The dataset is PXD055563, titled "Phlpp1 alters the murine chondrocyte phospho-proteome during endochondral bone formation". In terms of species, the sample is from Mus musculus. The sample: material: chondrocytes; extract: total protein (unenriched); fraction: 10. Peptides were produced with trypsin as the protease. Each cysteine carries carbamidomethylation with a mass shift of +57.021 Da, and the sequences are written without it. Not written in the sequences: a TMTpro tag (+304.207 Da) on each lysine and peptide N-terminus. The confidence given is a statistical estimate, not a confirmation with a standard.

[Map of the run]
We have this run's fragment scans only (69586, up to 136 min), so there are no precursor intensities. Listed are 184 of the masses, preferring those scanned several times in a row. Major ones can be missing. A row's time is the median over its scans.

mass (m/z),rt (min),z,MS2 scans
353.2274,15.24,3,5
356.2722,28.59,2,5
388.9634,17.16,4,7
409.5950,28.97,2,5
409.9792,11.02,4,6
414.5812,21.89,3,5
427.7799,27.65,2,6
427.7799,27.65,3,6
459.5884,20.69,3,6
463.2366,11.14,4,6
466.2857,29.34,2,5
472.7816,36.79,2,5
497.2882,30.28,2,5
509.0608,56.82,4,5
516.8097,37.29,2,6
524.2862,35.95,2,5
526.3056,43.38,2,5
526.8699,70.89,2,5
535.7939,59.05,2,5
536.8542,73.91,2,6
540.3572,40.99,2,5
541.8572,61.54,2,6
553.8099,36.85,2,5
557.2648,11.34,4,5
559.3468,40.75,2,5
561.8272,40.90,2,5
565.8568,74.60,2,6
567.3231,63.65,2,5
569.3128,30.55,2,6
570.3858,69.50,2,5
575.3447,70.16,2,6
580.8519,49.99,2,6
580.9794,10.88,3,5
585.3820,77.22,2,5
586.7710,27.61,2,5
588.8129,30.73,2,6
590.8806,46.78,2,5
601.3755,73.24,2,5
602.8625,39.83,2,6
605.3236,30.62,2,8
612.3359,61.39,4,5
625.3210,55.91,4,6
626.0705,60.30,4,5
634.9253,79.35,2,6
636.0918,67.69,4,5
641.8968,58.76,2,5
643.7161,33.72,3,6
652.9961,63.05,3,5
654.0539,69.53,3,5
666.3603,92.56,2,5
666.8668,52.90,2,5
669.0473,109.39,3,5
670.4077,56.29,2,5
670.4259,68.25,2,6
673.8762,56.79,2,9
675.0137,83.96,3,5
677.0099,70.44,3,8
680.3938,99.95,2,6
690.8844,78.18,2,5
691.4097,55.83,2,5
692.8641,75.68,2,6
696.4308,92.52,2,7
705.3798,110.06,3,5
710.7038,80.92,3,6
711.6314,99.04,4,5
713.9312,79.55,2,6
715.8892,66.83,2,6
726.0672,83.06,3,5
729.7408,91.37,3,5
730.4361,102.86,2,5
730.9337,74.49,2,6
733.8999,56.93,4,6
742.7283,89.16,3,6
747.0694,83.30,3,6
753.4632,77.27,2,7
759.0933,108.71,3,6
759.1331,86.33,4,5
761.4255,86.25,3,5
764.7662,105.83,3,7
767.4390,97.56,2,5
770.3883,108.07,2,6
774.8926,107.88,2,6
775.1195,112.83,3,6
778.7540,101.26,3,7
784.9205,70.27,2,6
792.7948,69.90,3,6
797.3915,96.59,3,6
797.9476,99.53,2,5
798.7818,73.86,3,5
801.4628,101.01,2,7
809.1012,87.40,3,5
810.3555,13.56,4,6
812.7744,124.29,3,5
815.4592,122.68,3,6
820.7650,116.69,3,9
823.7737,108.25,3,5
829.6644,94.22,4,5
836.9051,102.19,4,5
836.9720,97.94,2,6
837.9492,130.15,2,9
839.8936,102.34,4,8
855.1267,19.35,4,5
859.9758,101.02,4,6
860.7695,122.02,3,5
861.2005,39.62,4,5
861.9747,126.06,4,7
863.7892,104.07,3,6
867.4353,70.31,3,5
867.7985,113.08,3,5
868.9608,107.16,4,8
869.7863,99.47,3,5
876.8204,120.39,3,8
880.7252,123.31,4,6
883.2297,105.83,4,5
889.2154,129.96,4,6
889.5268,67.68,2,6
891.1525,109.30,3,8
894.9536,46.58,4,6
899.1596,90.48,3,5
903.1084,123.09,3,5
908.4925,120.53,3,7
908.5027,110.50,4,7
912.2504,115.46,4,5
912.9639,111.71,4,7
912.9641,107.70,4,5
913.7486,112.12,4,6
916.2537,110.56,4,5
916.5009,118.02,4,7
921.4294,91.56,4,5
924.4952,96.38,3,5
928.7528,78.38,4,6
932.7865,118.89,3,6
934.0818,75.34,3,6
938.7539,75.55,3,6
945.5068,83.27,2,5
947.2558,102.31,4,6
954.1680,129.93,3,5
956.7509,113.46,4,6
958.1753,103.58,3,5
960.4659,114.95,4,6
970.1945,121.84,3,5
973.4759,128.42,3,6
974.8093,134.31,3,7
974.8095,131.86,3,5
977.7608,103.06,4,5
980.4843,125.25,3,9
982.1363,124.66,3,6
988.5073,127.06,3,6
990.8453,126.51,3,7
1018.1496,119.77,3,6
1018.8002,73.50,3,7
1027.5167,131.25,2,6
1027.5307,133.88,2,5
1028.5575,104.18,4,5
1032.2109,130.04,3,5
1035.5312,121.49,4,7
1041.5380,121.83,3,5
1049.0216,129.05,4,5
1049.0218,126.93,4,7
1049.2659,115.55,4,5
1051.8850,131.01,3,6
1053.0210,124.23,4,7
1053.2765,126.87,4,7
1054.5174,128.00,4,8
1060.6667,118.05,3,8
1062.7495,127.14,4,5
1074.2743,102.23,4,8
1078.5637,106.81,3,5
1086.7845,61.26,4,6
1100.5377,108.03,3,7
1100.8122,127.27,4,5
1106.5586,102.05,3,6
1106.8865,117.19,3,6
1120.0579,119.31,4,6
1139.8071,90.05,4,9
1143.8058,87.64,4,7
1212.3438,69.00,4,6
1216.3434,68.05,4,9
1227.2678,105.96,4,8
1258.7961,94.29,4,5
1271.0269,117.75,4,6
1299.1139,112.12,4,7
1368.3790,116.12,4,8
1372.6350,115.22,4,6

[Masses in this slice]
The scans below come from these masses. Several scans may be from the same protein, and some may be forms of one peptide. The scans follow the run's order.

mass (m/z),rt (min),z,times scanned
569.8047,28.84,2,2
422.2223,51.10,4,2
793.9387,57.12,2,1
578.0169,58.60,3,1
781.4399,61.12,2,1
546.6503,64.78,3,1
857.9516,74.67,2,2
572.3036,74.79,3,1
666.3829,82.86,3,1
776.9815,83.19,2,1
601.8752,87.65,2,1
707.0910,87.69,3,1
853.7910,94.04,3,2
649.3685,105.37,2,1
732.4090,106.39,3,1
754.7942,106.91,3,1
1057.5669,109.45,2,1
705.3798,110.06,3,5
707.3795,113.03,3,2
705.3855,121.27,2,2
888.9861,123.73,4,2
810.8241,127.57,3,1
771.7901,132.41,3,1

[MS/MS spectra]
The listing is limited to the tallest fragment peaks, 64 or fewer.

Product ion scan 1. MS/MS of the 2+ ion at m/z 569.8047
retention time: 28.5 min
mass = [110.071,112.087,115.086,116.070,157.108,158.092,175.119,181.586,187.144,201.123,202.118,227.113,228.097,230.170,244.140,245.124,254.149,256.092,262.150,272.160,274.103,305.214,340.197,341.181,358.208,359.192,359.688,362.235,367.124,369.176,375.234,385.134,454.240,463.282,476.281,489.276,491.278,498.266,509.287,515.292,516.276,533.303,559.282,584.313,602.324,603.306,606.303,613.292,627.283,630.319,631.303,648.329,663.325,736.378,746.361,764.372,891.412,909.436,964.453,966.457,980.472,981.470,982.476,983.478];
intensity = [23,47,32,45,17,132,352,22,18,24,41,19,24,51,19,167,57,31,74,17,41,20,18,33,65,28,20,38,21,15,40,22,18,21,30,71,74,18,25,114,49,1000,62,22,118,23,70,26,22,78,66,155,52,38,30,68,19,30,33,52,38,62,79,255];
Proposed sequence: GEN(deam)GTLSR [near certain]
Annotation:
112.087  imm(R-NH3)
157.108  y1-H2O
158.092  y1-NH3
175.119  y1
201.123  LS internal
244.140  y2-H2O
245.124  y2-NH3
254.149  GTL-H2O internal
256.092  N(deam)GT-H2O internal
262.150  y2
272.160  GTL internal
274.103  N(deam)GT internal
305.214  intact tag
358.208  y3-NH3
359.192  GTLS internal
362.235  b1
375.234  y3
463.282  a2
476.281  y4
491.278  b2
515.292  y5-H2O
516.276  y5-NH3
533.303  y5
606.303  b3
630.319  y6-H2O
631.303  y6-NH3
648.329  y6
663.325  b4
736.378  a5
746.361  b5-H2O
764.372  b5

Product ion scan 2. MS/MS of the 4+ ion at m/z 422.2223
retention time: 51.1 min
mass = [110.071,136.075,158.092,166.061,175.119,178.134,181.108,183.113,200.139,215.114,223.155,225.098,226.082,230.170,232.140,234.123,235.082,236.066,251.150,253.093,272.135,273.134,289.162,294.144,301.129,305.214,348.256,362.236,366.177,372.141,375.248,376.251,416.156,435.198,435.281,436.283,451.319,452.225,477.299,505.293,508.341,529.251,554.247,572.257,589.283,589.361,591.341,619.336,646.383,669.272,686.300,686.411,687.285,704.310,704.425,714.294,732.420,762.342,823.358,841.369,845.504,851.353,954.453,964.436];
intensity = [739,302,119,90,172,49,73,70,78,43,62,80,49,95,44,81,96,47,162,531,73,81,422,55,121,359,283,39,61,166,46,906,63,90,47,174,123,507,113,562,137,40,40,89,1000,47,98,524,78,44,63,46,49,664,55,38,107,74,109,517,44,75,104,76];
Proposed sequence: AENLLHDHYGGR [near certain]
Annotation:
110.071  imm(H)
136.075  imm(Y)
158.092  y1-NH3
175.119  y1
215.114  y2-NH3
223.155  LH-CO internal
225.098  HD-CO internal
232.140  y2
251.150  LH internal
253.093  HD internal
272.135  y3-NH3
273.134  HY-CO internal
289.162  y3
301.129  HY internal
305.214  intact tag
348.256  a1
366.177  LHD internal
376.251  b1
416.156  DHY internal
435.198  y4-NH3
452.225  y4
477.299  a2
505.293  b2
572.257  y5-NH3
589.283  y5
591.341  a3
619.336  b3
686.300  y6-H2O
687.285  y6-NH3
704.310  y6
704.425  a4
732.420  b4
823.358  y7-H2O
841.369  y7
845.504  b5
954.453  y8

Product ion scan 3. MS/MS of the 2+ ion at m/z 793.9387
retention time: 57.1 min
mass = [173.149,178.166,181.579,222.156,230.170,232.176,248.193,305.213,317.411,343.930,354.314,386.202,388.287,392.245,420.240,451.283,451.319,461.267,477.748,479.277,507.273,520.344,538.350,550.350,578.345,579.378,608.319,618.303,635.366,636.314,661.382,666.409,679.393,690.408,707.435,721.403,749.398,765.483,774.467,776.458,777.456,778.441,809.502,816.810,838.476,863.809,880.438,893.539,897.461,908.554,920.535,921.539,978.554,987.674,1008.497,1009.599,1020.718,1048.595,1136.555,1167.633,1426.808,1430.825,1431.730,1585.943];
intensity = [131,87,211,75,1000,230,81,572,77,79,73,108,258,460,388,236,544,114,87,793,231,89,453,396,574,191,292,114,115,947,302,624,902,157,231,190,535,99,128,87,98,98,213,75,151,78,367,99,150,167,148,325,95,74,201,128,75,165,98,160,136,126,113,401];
Proposed sequence: DSEIMQQK [near certain]
Annotation:
305.213  intact tag
392.245  a1
420.240  b1
451.319  y1
479.277  a2
507.273  b2
579.378  y2
608.319  a3
618.303  b3-H2O
636.314  b3
690.408  y3-NH3
707.435  y3
721.403  a4
749.398  b4
838.476  y4
880.438  b5
1008.497  b6
1136.555  b7
1167.633  y7

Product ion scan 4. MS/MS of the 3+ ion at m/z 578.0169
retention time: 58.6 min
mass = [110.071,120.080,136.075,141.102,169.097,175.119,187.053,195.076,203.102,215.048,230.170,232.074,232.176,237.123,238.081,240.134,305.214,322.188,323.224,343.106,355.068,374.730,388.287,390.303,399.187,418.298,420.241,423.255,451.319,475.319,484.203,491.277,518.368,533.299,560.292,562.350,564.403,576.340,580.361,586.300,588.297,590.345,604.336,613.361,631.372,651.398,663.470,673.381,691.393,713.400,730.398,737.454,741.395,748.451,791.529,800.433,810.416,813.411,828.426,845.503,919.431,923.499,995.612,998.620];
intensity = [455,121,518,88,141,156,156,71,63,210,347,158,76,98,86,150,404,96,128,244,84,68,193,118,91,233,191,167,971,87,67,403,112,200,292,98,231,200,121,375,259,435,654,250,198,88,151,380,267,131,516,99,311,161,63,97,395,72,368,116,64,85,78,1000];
Proposed sequence: NNAHSIQVLK [near certain]
Annotation:
110.071  imm(H)
305.214  intact tag
451.319  y1
533.299  b2
564.403  y2
576.340  a3
604.336  b3
663.470  y3
713.400  a4
741.395  b4
791.529  y4
800.433  a5
810.416  b5-H2O
828.426  b5
923.499  b6-H2O

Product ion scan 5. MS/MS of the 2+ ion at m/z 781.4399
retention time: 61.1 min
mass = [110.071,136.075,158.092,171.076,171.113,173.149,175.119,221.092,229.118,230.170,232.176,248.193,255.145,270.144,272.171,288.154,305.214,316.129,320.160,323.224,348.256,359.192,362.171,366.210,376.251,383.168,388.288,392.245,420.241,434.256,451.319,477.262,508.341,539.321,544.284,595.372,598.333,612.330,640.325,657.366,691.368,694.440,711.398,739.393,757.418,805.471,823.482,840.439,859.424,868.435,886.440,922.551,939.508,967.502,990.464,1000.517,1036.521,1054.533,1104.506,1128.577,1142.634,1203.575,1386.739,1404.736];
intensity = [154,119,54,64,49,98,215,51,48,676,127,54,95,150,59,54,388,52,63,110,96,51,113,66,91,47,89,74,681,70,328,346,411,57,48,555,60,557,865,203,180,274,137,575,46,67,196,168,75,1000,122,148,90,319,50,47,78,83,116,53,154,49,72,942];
Proposed sequence: DGYVEVSGK [near certain]
Annotation:
136.075  imm(Y)
221.092  GY internal
229.118  VE internal
305.214  intact tag
320.160  GYV internal
392.245  a1
420.241  b1
451.319  y1
477.262  b2
508.341  y2
595.372  y3
612.330  a3
640.325  b3
694.440  y4
711.398  a4
739.393  b4
805.471  y5-H2O
823.482  y5
840.439  a5
868.435  b5
922.551  y6
939.508  a6
967.502  b6
1036.521  b7-H2O
1054.533  b7
1142.634  y8

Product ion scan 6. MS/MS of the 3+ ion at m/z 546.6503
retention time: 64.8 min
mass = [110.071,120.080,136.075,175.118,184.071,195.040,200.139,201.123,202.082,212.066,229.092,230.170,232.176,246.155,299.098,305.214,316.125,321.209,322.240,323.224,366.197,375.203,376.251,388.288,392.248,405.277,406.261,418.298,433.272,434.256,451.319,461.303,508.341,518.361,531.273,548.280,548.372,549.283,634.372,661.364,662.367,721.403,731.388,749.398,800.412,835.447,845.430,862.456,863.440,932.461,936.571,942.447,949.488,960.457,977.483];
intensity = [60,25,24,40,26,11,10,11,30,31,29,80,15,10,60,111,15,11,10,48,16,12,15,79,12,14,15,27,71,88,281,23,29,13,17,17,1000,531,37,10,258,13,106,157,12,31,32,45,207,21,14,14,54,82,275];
Proposed sequence: EDISNNIPK [near certain]
Annotation:
184.071  SN-H2O internal
201.123  IS internal
202.082  SN internal
229.092  NN internal
305.214  intact tag
316.125  SNN internal
406.261  a1
434.256  b1
451.319  y1
531.273  b2-H2O
548.372  y2
549.283  b2
634.372  a3
662.367  b3
721.403  a4
731.388  b4-H2O
749.398  b4
835.447  a5
845.430  b5-H2O
863.440  b5
949.488  a6
960.457  b6-NH3
977.483  b6

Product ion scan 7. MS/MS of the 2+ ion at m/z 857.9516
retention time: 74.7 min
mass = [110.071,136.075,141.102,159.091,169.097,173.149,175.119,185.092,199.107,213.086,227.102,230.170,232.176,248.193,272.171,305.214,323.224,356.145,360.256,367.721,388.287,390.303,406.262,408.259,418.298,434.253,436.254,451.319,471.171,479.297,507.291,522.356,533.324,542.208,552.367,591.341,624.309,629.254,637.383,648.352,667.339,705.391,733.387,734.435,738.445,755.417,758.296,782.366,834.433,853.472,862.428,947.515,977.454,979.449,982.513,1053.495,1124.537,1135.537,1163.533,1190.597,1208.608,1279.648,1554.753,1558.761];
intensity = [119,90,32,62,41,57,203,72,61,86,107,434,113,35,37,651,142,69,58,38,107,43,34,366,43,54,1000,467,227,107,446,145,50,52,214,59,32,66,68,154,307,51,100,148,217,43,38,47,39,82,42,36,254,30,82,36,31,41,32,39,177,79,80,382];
Proposed sequence: MAPEEDWTK [near certain]
Annotation:
141.102  AP-CO internal
159.091  imm(W)
169.097  AP internal
199.107  PE-CO internal
227.102  PE internal
305.214  intact tag
356.145  PEE internal
408.259  a1
436.254  b1
451.319  y1
471.171  PEED internal
479.297  a2
507.291  b2
552.367  y2
705.391  a4
733.387  b4
738.445  y3
758.296  PEEDWT internal
834.433  a5
853.472  y4
862.428  b5
977.454  b6
982.513  y5
1135.537  a7
1163.533  b7
1190.597  y7-H2O
1208.608  y7
1279.648  y8

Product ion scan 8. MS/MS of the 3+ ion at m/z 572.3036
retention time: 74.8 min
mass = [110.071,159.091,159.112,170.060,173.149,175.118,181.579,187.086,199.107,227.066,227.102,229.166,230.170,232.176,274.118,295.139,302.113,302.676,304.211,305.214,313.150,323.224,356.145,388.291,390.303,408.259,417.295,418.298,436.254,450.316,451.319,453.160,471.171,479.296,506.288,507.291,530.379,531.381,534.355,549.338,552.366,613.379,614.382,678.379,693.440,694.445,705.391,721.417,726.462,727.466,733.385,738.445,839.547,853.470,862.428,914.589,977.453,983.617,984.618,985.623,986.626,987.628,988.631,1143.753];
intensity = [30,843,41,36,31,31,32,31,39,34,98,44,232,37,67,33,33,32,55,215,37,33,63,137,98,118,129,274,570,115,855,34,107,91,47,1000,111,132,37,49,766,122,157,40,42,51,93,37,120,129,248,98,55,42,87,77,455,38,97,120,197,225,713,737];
Same neutral mass as scan 7, in a different charge state and at about the same time. Recurring here: that scan's b2, b4, b5, b6, y1, y2, y3 and y4.
Proposed sequence: MAPEEDWTK [near certain]
Annotation:
159.091  imm(W)
199.107  PE-CO internal
227.102  PE internal
274.118  DW-CO internal
302.113  DW internal
305.214  intact tag
356.145  PEE internal
408.259  a1
436.254  b1
451.319  y1
471.171  PEED internal
479.296  a2
507.291  b2
534.355  y2-H2O
552.366  y2
705.391  a4
721.417  y3-NH3
733.385  b4
738.445  y3
853.470  y4
862.428  b5
977.453  b6

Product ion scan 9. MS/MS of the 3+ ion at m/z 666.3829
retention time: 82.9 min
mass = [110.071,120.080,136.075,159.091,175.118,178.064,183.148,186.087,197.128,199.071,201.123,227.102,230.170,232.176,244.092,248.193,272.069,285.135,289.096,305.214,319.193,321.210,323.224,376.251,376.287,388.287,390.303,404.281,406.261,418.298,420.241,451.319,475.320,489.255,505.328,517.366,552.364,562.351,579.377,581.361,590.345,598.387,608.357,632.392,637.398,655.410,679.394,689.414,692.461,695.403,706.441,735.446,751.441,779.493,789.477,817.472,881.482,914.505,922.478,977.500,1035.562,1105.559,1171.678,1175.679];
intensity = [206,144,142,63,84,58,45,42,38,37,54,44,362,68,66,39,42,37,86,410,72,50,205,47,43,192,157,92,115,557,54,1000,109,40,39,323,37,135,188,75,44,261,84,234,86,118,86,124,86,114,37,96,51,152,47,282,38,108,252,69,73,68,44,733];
Proposed sequence: TTTAQDLVQHFK [near certain]
Annotation:
110.071  imm(H)
120.080  imm(F)
305.214  intact tag
406.261  b1
451.319  y1
581.361  y2-NH3
590.345  b3-H2O
598.387  y2
608.357  b3
679.394  b4
735.446  y3
922.478  b6
1035.562  b7

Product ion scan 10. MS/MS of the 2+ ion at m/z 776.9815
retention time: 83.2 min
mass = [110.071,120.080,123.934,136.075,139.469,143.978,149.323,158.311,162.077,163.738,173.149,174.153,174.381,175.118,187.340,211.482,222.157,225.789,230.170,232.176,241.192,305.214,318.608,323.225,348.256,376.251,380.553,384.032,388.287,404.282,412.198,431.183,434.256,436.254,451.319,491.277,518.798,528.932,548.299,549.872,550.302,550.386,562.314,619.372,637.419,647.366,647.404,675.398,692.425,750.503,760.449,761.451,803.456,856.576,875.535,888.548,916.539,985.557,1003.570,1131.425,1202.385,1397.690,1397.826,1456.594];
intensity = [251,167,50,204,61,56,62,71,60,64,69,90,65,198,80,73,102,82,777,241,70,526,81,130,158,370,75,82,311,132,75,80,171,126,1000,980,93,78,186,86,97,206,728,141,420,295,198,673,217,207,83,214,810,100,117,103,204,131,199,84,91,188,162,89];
Proposed sequence: ADALQLSVK [near certain]
Annotation:
305.214  intact tag
348.256  a1
376.251  b1
451.319  y1
491.277  b2
550.386  y2
562.314  b3
637.419  y3
647.404  a4
675.398  b4
750.503  y4
803.456  b5
888.548  a6
916.539  b6
985.557  b7-H2O
1003.570  b7

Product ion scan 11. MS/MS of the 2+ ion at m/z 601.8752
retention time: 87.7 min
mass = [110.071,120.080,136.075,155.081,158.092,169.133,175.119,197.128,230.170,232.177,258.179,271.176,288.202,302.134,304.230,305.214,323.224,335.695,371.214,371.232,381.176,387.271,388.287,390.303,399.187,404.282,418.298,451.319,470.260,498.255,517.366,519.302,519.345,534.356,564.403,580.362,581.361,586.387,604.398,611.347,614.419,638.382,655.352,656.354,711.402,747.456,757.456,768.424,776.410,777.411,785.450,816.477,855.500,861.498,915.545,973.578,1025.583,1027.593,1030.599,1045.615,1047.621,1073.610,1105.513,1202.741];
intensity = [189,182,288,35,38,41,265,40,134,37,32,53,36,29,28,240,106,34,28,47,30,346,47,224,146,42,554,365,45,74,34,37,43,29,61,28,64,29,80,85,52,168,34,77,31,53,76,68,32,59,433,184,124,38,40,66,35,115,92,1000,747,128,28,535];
Proposed sequence: LPVSDVLR [near certain]
Annotation:
158.092  y1-NH3
175.119  y1
271.176  y2-NH3
288.202  y2
302.134  VSD internal
305.214  intact tag
335.695  y6-H2O 2+
387.271  y3
390.303  a1
399.187  PVSD internal
418.298  b1
498.255  PVSDV internal
614.419  b3
768.424  y7-NH3
785.450  y7
816.477  b5
915.545  b6
1202.741  precursor

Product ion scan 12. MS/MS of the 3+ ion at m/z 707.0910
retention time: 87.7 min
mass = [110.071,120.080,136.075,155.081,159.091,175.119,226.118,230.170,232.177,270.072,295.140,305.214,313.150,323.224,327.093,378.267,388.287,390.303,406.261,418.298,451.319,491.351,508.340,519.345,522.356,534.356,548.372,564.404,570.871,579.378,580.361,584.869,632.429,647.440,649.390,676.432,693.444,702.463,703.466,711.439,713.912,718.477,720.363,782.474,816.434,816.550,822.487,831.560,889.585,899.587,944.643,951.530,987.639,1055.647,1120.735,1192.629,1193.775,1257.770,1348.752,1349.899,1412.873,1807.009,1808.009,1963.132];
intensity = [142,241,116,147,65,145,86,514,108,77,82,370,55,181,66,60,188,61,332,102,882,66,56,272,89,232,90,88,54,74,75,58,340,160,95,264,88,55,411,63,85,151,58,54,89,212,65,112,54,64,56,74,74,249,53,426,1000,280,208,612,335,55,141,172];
Proposed sequence: KGFNLEELEK [near certain]
Annotation:
120.080  imm(F)
305.214  intact tag
451.319  y1
580.361  y2
584.869  b5 2+
649.390  b6 2+
693.444  y3
713.912  b7 2+
822.487  y4
951.530  y5
1055.647  b4

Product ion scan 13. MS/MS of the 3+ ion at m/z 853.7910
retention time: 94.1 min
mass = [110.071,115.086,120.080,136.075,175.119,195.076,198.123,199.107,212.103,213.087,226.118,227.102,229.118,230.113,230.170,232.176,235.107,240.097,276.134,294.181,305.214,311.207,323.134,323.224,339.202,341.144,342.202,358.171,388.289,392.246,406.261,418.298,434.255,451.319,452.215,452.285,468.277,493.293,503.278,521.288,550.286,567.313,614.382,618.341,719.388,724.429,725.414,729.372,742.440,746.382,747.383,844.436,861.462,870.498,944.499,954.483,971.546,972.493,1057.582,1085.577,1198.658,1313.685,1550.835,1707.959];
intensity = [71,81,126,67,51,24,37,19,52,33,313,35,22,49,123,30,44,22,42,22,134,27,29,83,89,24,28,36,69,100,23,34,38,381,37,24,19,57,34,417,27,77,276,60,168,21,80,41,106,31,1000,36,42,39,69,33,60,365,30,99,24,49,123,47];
Proposed sequence: SEPEPQILDFQTQQYK [near certain]
Annotation:
120.080  imm(F)
136.075  imm(Y)
198.123  PQ-CO internal
199.107  EP-CO internal
212.103  QT-H2O internal
226.118  PQ internal
227.102  EP internal
229.118  LD internal
230.113  QT internal
276.134  FQ internal
305.214  intact tag
339.202  PQI internal
342.202  ILD internal
358.171  QTQ internal
392.246  b1
451.319  y1
452.215  PEPQ internal
452.285  PQIL internal
493.293  a2
503.278  b2-H2O
521.288  b2
567.313  PQILD internal
614.382  y2
618.341  b3
719.388  a4
724.429  y3-H2O
725.414  y3-NH3
729.372  b4-H2O
742.440  y3
747.383  b4
844.436  b5
870.498  y4
944.499  a6
954.483  b6-H2O
971.546  y5
972.493  b6
1057.582  a7
1085.577  b7
1198.658  b8
1313.685  b9

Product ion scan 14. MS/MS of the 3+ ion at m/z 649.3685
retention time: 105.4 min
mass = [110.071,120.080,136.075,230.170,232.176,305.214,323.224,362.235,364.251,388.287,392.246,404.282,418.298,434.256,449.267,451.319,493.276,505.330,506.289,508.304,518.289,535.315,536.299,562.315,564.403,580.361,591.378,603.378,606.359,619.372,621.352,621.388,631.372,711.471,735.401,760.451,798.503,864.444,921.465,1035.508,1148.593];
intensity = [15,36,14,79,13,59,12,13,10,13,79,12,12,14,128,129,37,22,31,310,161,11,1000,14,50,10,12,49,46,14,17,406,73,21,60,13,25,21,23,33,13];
Proposed sequence: GMLEEGNLSFLK [near certain]
Annotation:
120.080  imm(F)
305.214  intact tag
362.235  b1
451.319  y1
493.276  b2
564.403  y2
606.359  b3
711.471  y3
735.401  b4
798.503  y4
864.444  b5
921.465  b6
1035.508  b7
1148.593  b8

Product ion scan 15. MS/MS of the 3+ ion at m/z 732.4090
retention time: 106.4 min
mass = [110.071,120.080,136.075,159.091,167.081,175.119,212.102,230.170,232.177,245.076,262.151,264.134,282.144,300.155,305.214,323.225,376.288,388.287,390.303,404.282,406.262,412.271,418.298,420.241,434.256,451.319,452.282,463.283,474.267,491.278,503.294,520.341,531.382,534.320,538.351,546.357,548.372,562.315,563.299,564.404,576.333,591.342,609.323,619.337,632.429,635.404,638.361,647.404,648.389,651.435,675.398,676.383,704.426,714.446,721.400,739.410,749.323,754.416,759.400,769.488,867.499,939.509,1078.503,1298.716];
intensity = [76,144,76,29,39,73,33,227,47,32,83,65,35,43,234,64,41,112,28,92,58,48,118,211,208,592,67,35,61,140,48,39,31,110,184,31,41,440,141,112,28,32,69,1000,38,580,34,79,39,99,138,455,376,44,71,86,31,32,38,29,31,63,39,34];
Proposed sequence: EELPPSVLDEMSLK [very likely]
Annotation:
264.134  PPS-H2O internal
282.144  PPS internal
305.214  intact tag
406.262  a1
434.256  b1
451.319  y1
563.299  b2
564.404  y2
609.323  PPSVLD internal
648.389  a3
651.435  y3
676.383  b3
939.509  b6-H2O

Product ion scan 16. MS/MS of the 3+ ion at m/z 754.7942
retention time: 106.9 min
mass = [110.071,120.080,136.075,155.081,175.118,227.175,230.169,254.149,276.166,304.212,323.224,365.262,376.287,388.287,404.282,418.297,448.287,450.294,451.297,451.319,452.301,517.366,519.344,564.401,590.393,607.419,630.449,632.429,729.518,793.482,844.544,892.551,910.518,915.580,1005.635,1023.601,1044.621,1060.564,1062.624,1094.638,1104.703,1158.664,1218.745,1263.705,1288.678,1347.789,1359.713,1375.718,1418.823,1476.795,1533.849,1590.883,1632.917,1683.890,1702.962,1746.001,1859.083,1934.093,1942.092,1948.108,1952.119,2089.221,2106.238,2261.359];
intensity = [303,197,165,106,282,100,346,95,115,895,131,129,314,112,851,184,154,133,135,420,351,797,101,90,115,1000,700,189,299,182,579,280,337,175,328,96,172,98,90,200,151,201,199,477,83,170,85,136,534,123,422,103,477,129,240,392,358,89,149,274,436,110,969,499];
Proposed sequence: VIIVDAENVLVADKR [near certain]
Annotation:
175.118  y1
227.175  II internal
304.212  y2 2+
376.287  a1
404.282  b1
517.366  b2
590.393  y2-NH3
607.419  y2
630.449  b3
729.518  b4
793.482  y4
844.544  b5
892.551  y5
915.580  b6
1005.635  y6
1044.621  b7
1104.703  y7
1158.664  b8
1218.745  y8
1347.789  y9
1418.823  y10
1533.849  y11
1632.917  y12
1746.001  y13
1859.083  y14

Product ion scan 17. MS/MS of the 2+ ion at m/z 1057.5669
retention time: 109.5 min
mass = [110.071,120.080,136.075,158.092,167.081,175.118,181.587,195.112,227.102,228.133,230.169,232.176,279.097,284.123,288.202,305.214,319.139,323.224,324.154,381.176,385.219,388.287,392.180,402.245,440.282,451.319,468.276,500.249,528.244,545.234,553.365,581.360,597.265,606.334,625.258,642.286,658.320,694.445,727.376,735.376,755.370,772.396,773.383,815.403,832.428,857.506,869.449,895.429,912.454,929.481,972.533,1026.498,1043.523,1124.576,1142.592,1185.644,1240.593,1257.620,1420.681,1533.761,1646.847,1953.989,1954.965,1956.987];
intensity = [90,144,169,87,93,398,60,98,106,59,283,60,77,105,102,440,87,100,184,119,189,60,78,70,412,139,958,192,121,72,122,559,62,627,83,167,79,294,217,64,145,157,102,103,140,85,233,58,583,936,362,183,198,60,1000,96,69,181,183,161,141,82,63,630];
Proposed sequence: YLLYDVNPPEGFNLR [near certain]
Annotation:
120.080  imm(F)
136.075  imm(Y)
158.092  y1-NH3
175.118  y1
195.112  PP internal
227.102  PE internal
228.133  NL internal
279.097  YD internal
284.123  PEG internal
288.202  y2
305.214  intact tag
319.139  GFN internal
324.154  PPE internal
381.176  PPEG internal
385.219  y3-NH3
392.180  LYD internal
402.245  y3
440.282  a1
468.276  b1
528.244  PPEGF internal
545.234  PEGFN internal
553.365  a2
581.360  b2
606.334  y5
642.286  PPEGFN internal
658.320  PEGFNL internal
694.445  b3
735.376  y6
815.403  y7-NH3
832.428  y7
857.506  b4
912.454  y8-NH3
929.481  y8
972.533  b5
1026.498  y9-NH3
1043.523  y9
1124.576  y10-H2O
1142.592  y10
1185.644  b7
1240.593  y11-NH3
1257.620  y11
1420.681  y12
1533.761  y13
1646.847  y14

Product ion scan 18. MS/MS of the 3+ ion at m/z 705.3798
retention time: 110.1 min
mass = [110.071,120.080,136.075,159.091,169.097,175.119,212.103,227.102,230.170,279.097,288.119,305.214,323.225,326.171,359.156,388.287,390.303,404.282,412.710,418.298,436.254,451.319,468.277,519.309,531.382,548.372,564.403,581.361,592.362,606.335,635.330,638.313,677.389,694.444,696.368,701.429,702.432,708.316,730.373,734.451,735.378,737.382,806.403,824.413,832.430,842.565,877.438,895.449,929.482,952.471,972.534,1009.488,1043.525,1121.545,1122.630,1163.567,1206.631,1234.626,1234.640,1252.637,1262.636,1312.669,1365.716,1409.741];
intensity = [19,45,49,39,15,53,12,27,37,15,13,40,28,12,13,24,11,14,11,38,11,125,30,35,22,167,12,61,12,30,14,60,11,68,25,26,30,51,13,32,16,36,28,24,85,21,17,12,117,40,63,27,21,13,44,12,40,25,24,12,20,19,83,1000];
Same neutral mass as scan 17, at another charge. The peaks in common include scan 17's b3, b5, y1, y5, y6, y7, y8 and y9.
Proposed sequence: YLLYDVNPPEGFNLR [near certain]
Annotation:
120.080  imm(F)
136.075  imm(Y)
175.119  y1
305.214  intact tag
468.277  b1
581.361  b2
606.335  y5
694.444  b3
735.378  y6
832.430  y7
929.482  y8
972.534  b5
1043.525  y9

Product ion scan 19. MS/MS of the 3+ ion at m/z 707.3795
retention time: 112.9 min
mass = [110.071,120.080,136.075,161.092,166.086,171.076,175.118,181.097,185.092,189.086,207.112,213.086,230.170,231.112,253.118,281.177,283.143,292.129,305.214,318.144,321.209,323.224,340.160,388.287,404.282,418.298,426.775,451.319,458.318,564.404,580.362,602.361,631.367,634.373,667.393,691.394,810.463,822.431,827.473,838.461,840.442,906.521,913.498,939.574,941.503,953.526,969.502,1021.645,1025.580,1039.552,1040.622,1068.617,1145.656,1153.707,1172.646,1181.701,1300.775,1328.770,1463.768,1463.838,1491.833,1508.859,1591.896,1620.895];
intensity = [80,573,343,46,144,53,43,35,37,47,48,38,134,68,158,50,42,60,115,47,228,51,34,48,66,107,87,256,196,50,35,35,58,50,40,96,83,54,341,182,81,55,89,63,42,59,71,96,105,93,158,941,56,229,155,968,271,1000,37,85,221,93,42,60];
Proposed sequence: KDSEIFYQFTSF [near certain]
Annotation:
120.080  imm(F)
136.075  imm(Y)
161.092  TS-CO internal
166.086  y1
171.076  TS-H2O internal
189.086  TS internal
253.118  y2
292.129  YQ internal
305.214  intact tag
426.775  b2 2+
939.574  b3
969.502  b11-NH3 2+
1040.622  a4
1068.617  b4
1153.707  a5
1181.701  b5
1300.775  a6
1328.770  b6
1463.838  a7
1491.833  b7

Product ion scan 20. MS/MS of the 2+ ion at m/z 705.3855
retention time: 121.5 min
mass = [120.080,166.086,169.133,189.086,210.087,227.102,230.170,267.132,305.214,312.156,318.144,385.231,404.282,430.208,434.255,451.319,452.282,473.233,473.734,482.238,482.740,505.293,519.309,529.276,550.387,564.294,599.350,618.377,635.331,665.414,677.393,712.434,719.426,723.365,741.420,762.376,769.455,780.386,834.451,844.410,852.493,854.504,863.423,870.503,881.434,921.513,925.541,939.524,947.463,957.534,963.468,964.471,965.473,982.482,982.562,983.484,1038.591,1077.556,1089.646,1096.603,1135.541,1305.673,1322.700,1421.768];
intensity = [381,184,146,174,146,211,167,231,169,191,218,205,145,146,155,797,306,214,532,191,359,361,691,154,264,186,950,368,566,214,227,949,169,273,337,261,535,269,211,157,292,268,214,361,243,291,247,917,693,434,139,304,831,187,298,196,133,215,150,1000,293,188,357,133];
Proposed sequence: FFIGTSVSTF [near certain]
Annotation:
120.080  imm(F)
166.086  y1
267.132  y2
305.214  intact tag
452.282  b1
599.350  b2
712.434  b3
769.455  b4
852.493  b5-H2O
870.503  b5
939.524  b6-H2O
957.534  b6
1038.591  b7-H2O

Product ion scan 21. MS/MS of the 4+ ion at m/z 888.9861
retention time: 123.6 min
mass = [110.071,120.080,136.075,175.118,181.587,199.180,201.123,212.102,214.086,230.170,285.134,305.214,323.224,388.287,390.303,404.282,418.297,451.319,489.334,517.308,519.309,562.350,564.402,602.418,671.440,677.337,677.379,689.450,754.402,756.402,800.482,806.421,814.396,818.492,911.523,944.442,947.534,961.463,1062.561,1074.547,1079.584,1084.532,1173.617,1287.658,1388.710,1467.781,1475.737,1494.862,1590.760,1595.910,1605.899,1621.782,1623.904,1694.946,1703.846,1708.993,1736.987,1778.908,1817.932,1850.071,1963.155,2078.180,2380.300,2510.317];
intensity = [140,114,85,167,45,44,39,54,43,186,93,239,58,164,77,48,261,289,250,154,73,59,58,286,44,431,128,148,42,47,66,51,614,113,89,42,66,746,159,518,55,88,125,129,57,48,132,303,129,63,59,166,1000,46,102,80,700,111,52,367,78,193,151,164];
Proposed sequence: LALSEEDKEIIIDSTNVIFHCAATVR [near certain]
Annotation:
110.071  imm(H)
120.080  imm(F)
175.118  y1
201.123  LS internal
285.134  FH internal
305.214  intact tag
390.303  a1
418.297  b1
489.334  b2
517.308  y5
562.350  KE internal
602.418  b3
671.440  b4-H2O
677.337  y6
677.379  EDK internal
689.450  b4
800.482  b5-H2O
806.421  EEDK internal
814.396  y7
818.492  b5
944.442  y8-NH3
947.534  b6
961.463  y8
1062.561  b7
1074.547  y9
1173.617  y10
1287.658  y11
1388.710  y12
1475.737  y13
1494.862  b8
1590.760  y14
1595.910  a9
1605.899  b9-H2O
1623.904  b9
1703.846  y15
1708.993  a10
1736.987  b10
1850.071  b11
1963.155  b12
2078.180  b13
2380.300  b16

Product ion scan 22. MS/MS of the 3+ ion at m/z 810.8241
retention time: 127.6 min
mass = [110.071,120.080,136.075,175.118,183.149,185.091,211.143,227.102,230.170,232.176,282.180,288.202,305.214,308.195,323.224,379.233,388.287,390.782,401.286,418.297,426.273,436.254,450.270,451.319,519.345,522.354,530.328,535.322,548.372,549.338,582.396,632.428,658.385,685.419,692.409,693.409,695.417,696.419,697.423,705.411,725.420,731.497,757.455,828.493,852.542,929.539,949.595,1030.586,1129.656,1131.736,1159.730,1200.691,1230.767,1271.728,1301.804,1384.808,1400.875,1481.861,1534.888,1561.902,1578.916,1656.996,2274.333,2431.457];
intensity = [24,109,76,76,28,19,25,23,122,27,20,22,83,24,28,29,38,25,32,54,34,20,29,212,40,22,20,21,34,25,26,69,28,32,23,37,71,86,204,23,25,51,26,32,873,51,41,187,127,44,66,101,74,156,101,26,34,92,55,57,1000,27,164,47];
Proposed sequence: KDPPLAAVTTAVQELLR [near certain]
Annotation:
175.118  y1
183.149  PL-CO internal
211.143  PL internal
282.180  PLA internal
288.202  y2
305.214  intact tag
308.195  PPL internal
379.233  y6 2+
401.286  y3
450.270  PPLAA internal
530.328  y4
549.338  PPLAAV internal
658.385  y5
757.455  y6
828.493  y7
852.542  b2
929.539  y8
949.595  b3
1030.586  y9
1129.656  y10
1131.736  a5
1159.730  b5
1200.691  y11
1230.767  b6
1271.728  y12
1301.804  b7
1384.808  y13
1400.875  b8
1481.861  y14
1561.902  y15-NH3
1578.916  y15

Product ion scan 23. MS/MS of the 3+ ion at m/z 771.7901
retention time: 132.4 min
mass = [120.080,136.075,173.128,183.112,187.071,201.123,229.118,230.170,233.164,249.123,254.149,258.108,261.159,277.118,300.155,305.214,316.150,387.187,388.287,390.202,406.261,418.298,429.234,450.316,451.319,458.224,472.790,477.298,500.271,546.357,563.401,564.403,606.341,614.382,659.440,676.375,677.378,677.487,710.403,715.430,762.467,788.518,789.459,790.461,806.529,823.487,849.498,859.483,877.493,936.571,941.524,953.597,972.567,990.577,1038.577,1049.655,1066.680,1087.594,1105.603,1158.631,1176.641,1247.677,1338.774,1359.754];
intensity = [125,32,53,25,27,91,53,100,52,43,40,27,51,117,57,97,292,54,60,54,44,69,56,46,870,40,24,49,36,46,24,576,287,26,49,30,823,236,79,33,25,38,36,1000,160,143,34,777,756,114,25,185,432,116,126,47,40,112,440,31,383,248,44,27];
Proposed sequence: TAEALSLDAALFELIK [near certain]
Annotation:
120.080  imm(F)
173.128  LS-CO internal
183.112  LS-H2O internal
187.071  DA internal
201.123  LS internal
229.118  LD internal
233.164  LF-CO internal
249.123  FE-CO internal
258.108  DAA internal
261.159  LF internal
277.118  FE internal
300.155  LDA internal
305.214  intact tag
316.150  SLD internal
387.187  SLDA internal
390.202  LFE internal
406.261  b1
429.234  LSLD internal
451.319  y1
477.298  b2
564.403  y2
606.341  b3
677.378  b4
677.487  y3
762.467  a5
788.518  y4-H2O
790.461  b5
806.529  y4
849.498  a6
859.483  b6-H2O
877.493  b6
936.571  y5-NH3
953.597  y5
972.567  b7-H2O
990.577  b7
1049.655  y6-NH3
1066.680  y6
1087.594  b8-H2O
1105.603  b8
1158.631  b9-H2O
1176.641  b9
1247.677  b10
Probably co-isolated: LYELLILLPPETYK [z=3] - y2 614.382, b3 710.403, y3 715.430, b4 823.487, y5 941.524, y6 1038.577

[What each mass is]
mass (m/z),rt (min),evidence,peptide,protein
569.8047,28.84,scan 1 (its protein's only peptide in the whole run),GEN(deam)GTLSR,Chp1 (rests on one peptide)
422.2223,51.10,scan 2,AENLLHDHYGGR,Pofut2
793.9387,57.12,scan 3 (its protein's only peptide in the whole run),DSEIMQQK,Serf1 (or a close relative) (rests on one peptide)
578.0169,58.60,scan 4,NNAHSIQVLK,Gnl3
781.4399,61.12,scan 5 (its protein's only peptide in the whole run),DGYVEVSGK,Hspb8 (rests on one peptide)
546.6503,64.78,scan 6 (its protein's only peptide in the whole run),EDISNNIPK,Nifk (rests on one peptide)
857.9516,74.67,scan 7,MAPEEDWTK,Pofut2
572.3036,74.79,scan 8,MAPEEDWTK,Pofut2
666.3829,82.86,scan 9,TTTAQDLVQHFK,Smg1
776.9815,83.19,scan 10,ADALQLSVK,Jmjd6
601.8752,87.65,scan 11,LPVSDVLR,Lpcat2
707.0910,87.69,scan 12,KGFNLEELEK,Gnl3
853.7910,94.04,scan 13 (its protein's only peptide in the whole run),SEPEPQILDFQTQQYK,Acox1 (rests on one peptide)
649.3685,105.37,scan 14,GMLEEGNLSFLK,Casp8
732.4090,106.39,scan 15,EELPPSVLDEMSLK,Casp8
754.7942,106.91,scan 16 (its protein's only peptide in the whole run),VIIVDAENVLVADKR,Dipk2a (rests on one peptide)
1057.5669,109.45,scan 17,YLLYDVNPPEGFNLR,Pofut2
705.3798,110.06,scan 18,YLLYDVNPPEGFNLR,Pofut2
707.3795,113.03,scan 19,KDSEIFYQFTSF,Prep
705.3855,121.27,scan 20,FFIGTSVSTF,Pofut2
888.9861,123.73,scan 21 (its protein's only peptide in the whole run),LALSEEDKEIIIDSTNVIFHCAATVR,Far1 (rests on one peptide)
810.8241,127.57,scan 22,KDPPLAAVTTAVQELLR,Skic2
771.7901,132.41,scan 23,TAEALSLDAALFELIK,Smg1

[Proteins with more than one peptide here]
- Scans 2, 7, 8, 17, 18 and 20: 4 peptides of GDP-fucose protein O-fucosyltransferase 2 (Pofut2, Q8VHI3). These scans cover residues 45-59, 220-231, 267-275 and 380-389 of its 429 residues.
- Scans 4 and 12: 2 peptides of Guanine nucleotide-binding protein-like 3 (Gnl3, Q8CI11). These scans cover residues 420-439 of its 538 residues.
- Scans 9 and 23: 2 peptides of Serine/threonine-protein kinase SMG1 (Smg1, Q8BKX6). These scans cover residues 1454-1465 and 3313-3328 of its 3658 residues.
- Scans 14 and 15: 2 peptides of Caspase-8 (Casp8, O89110). These scans cover residues 52-63 and 193-206 of its 480 residues.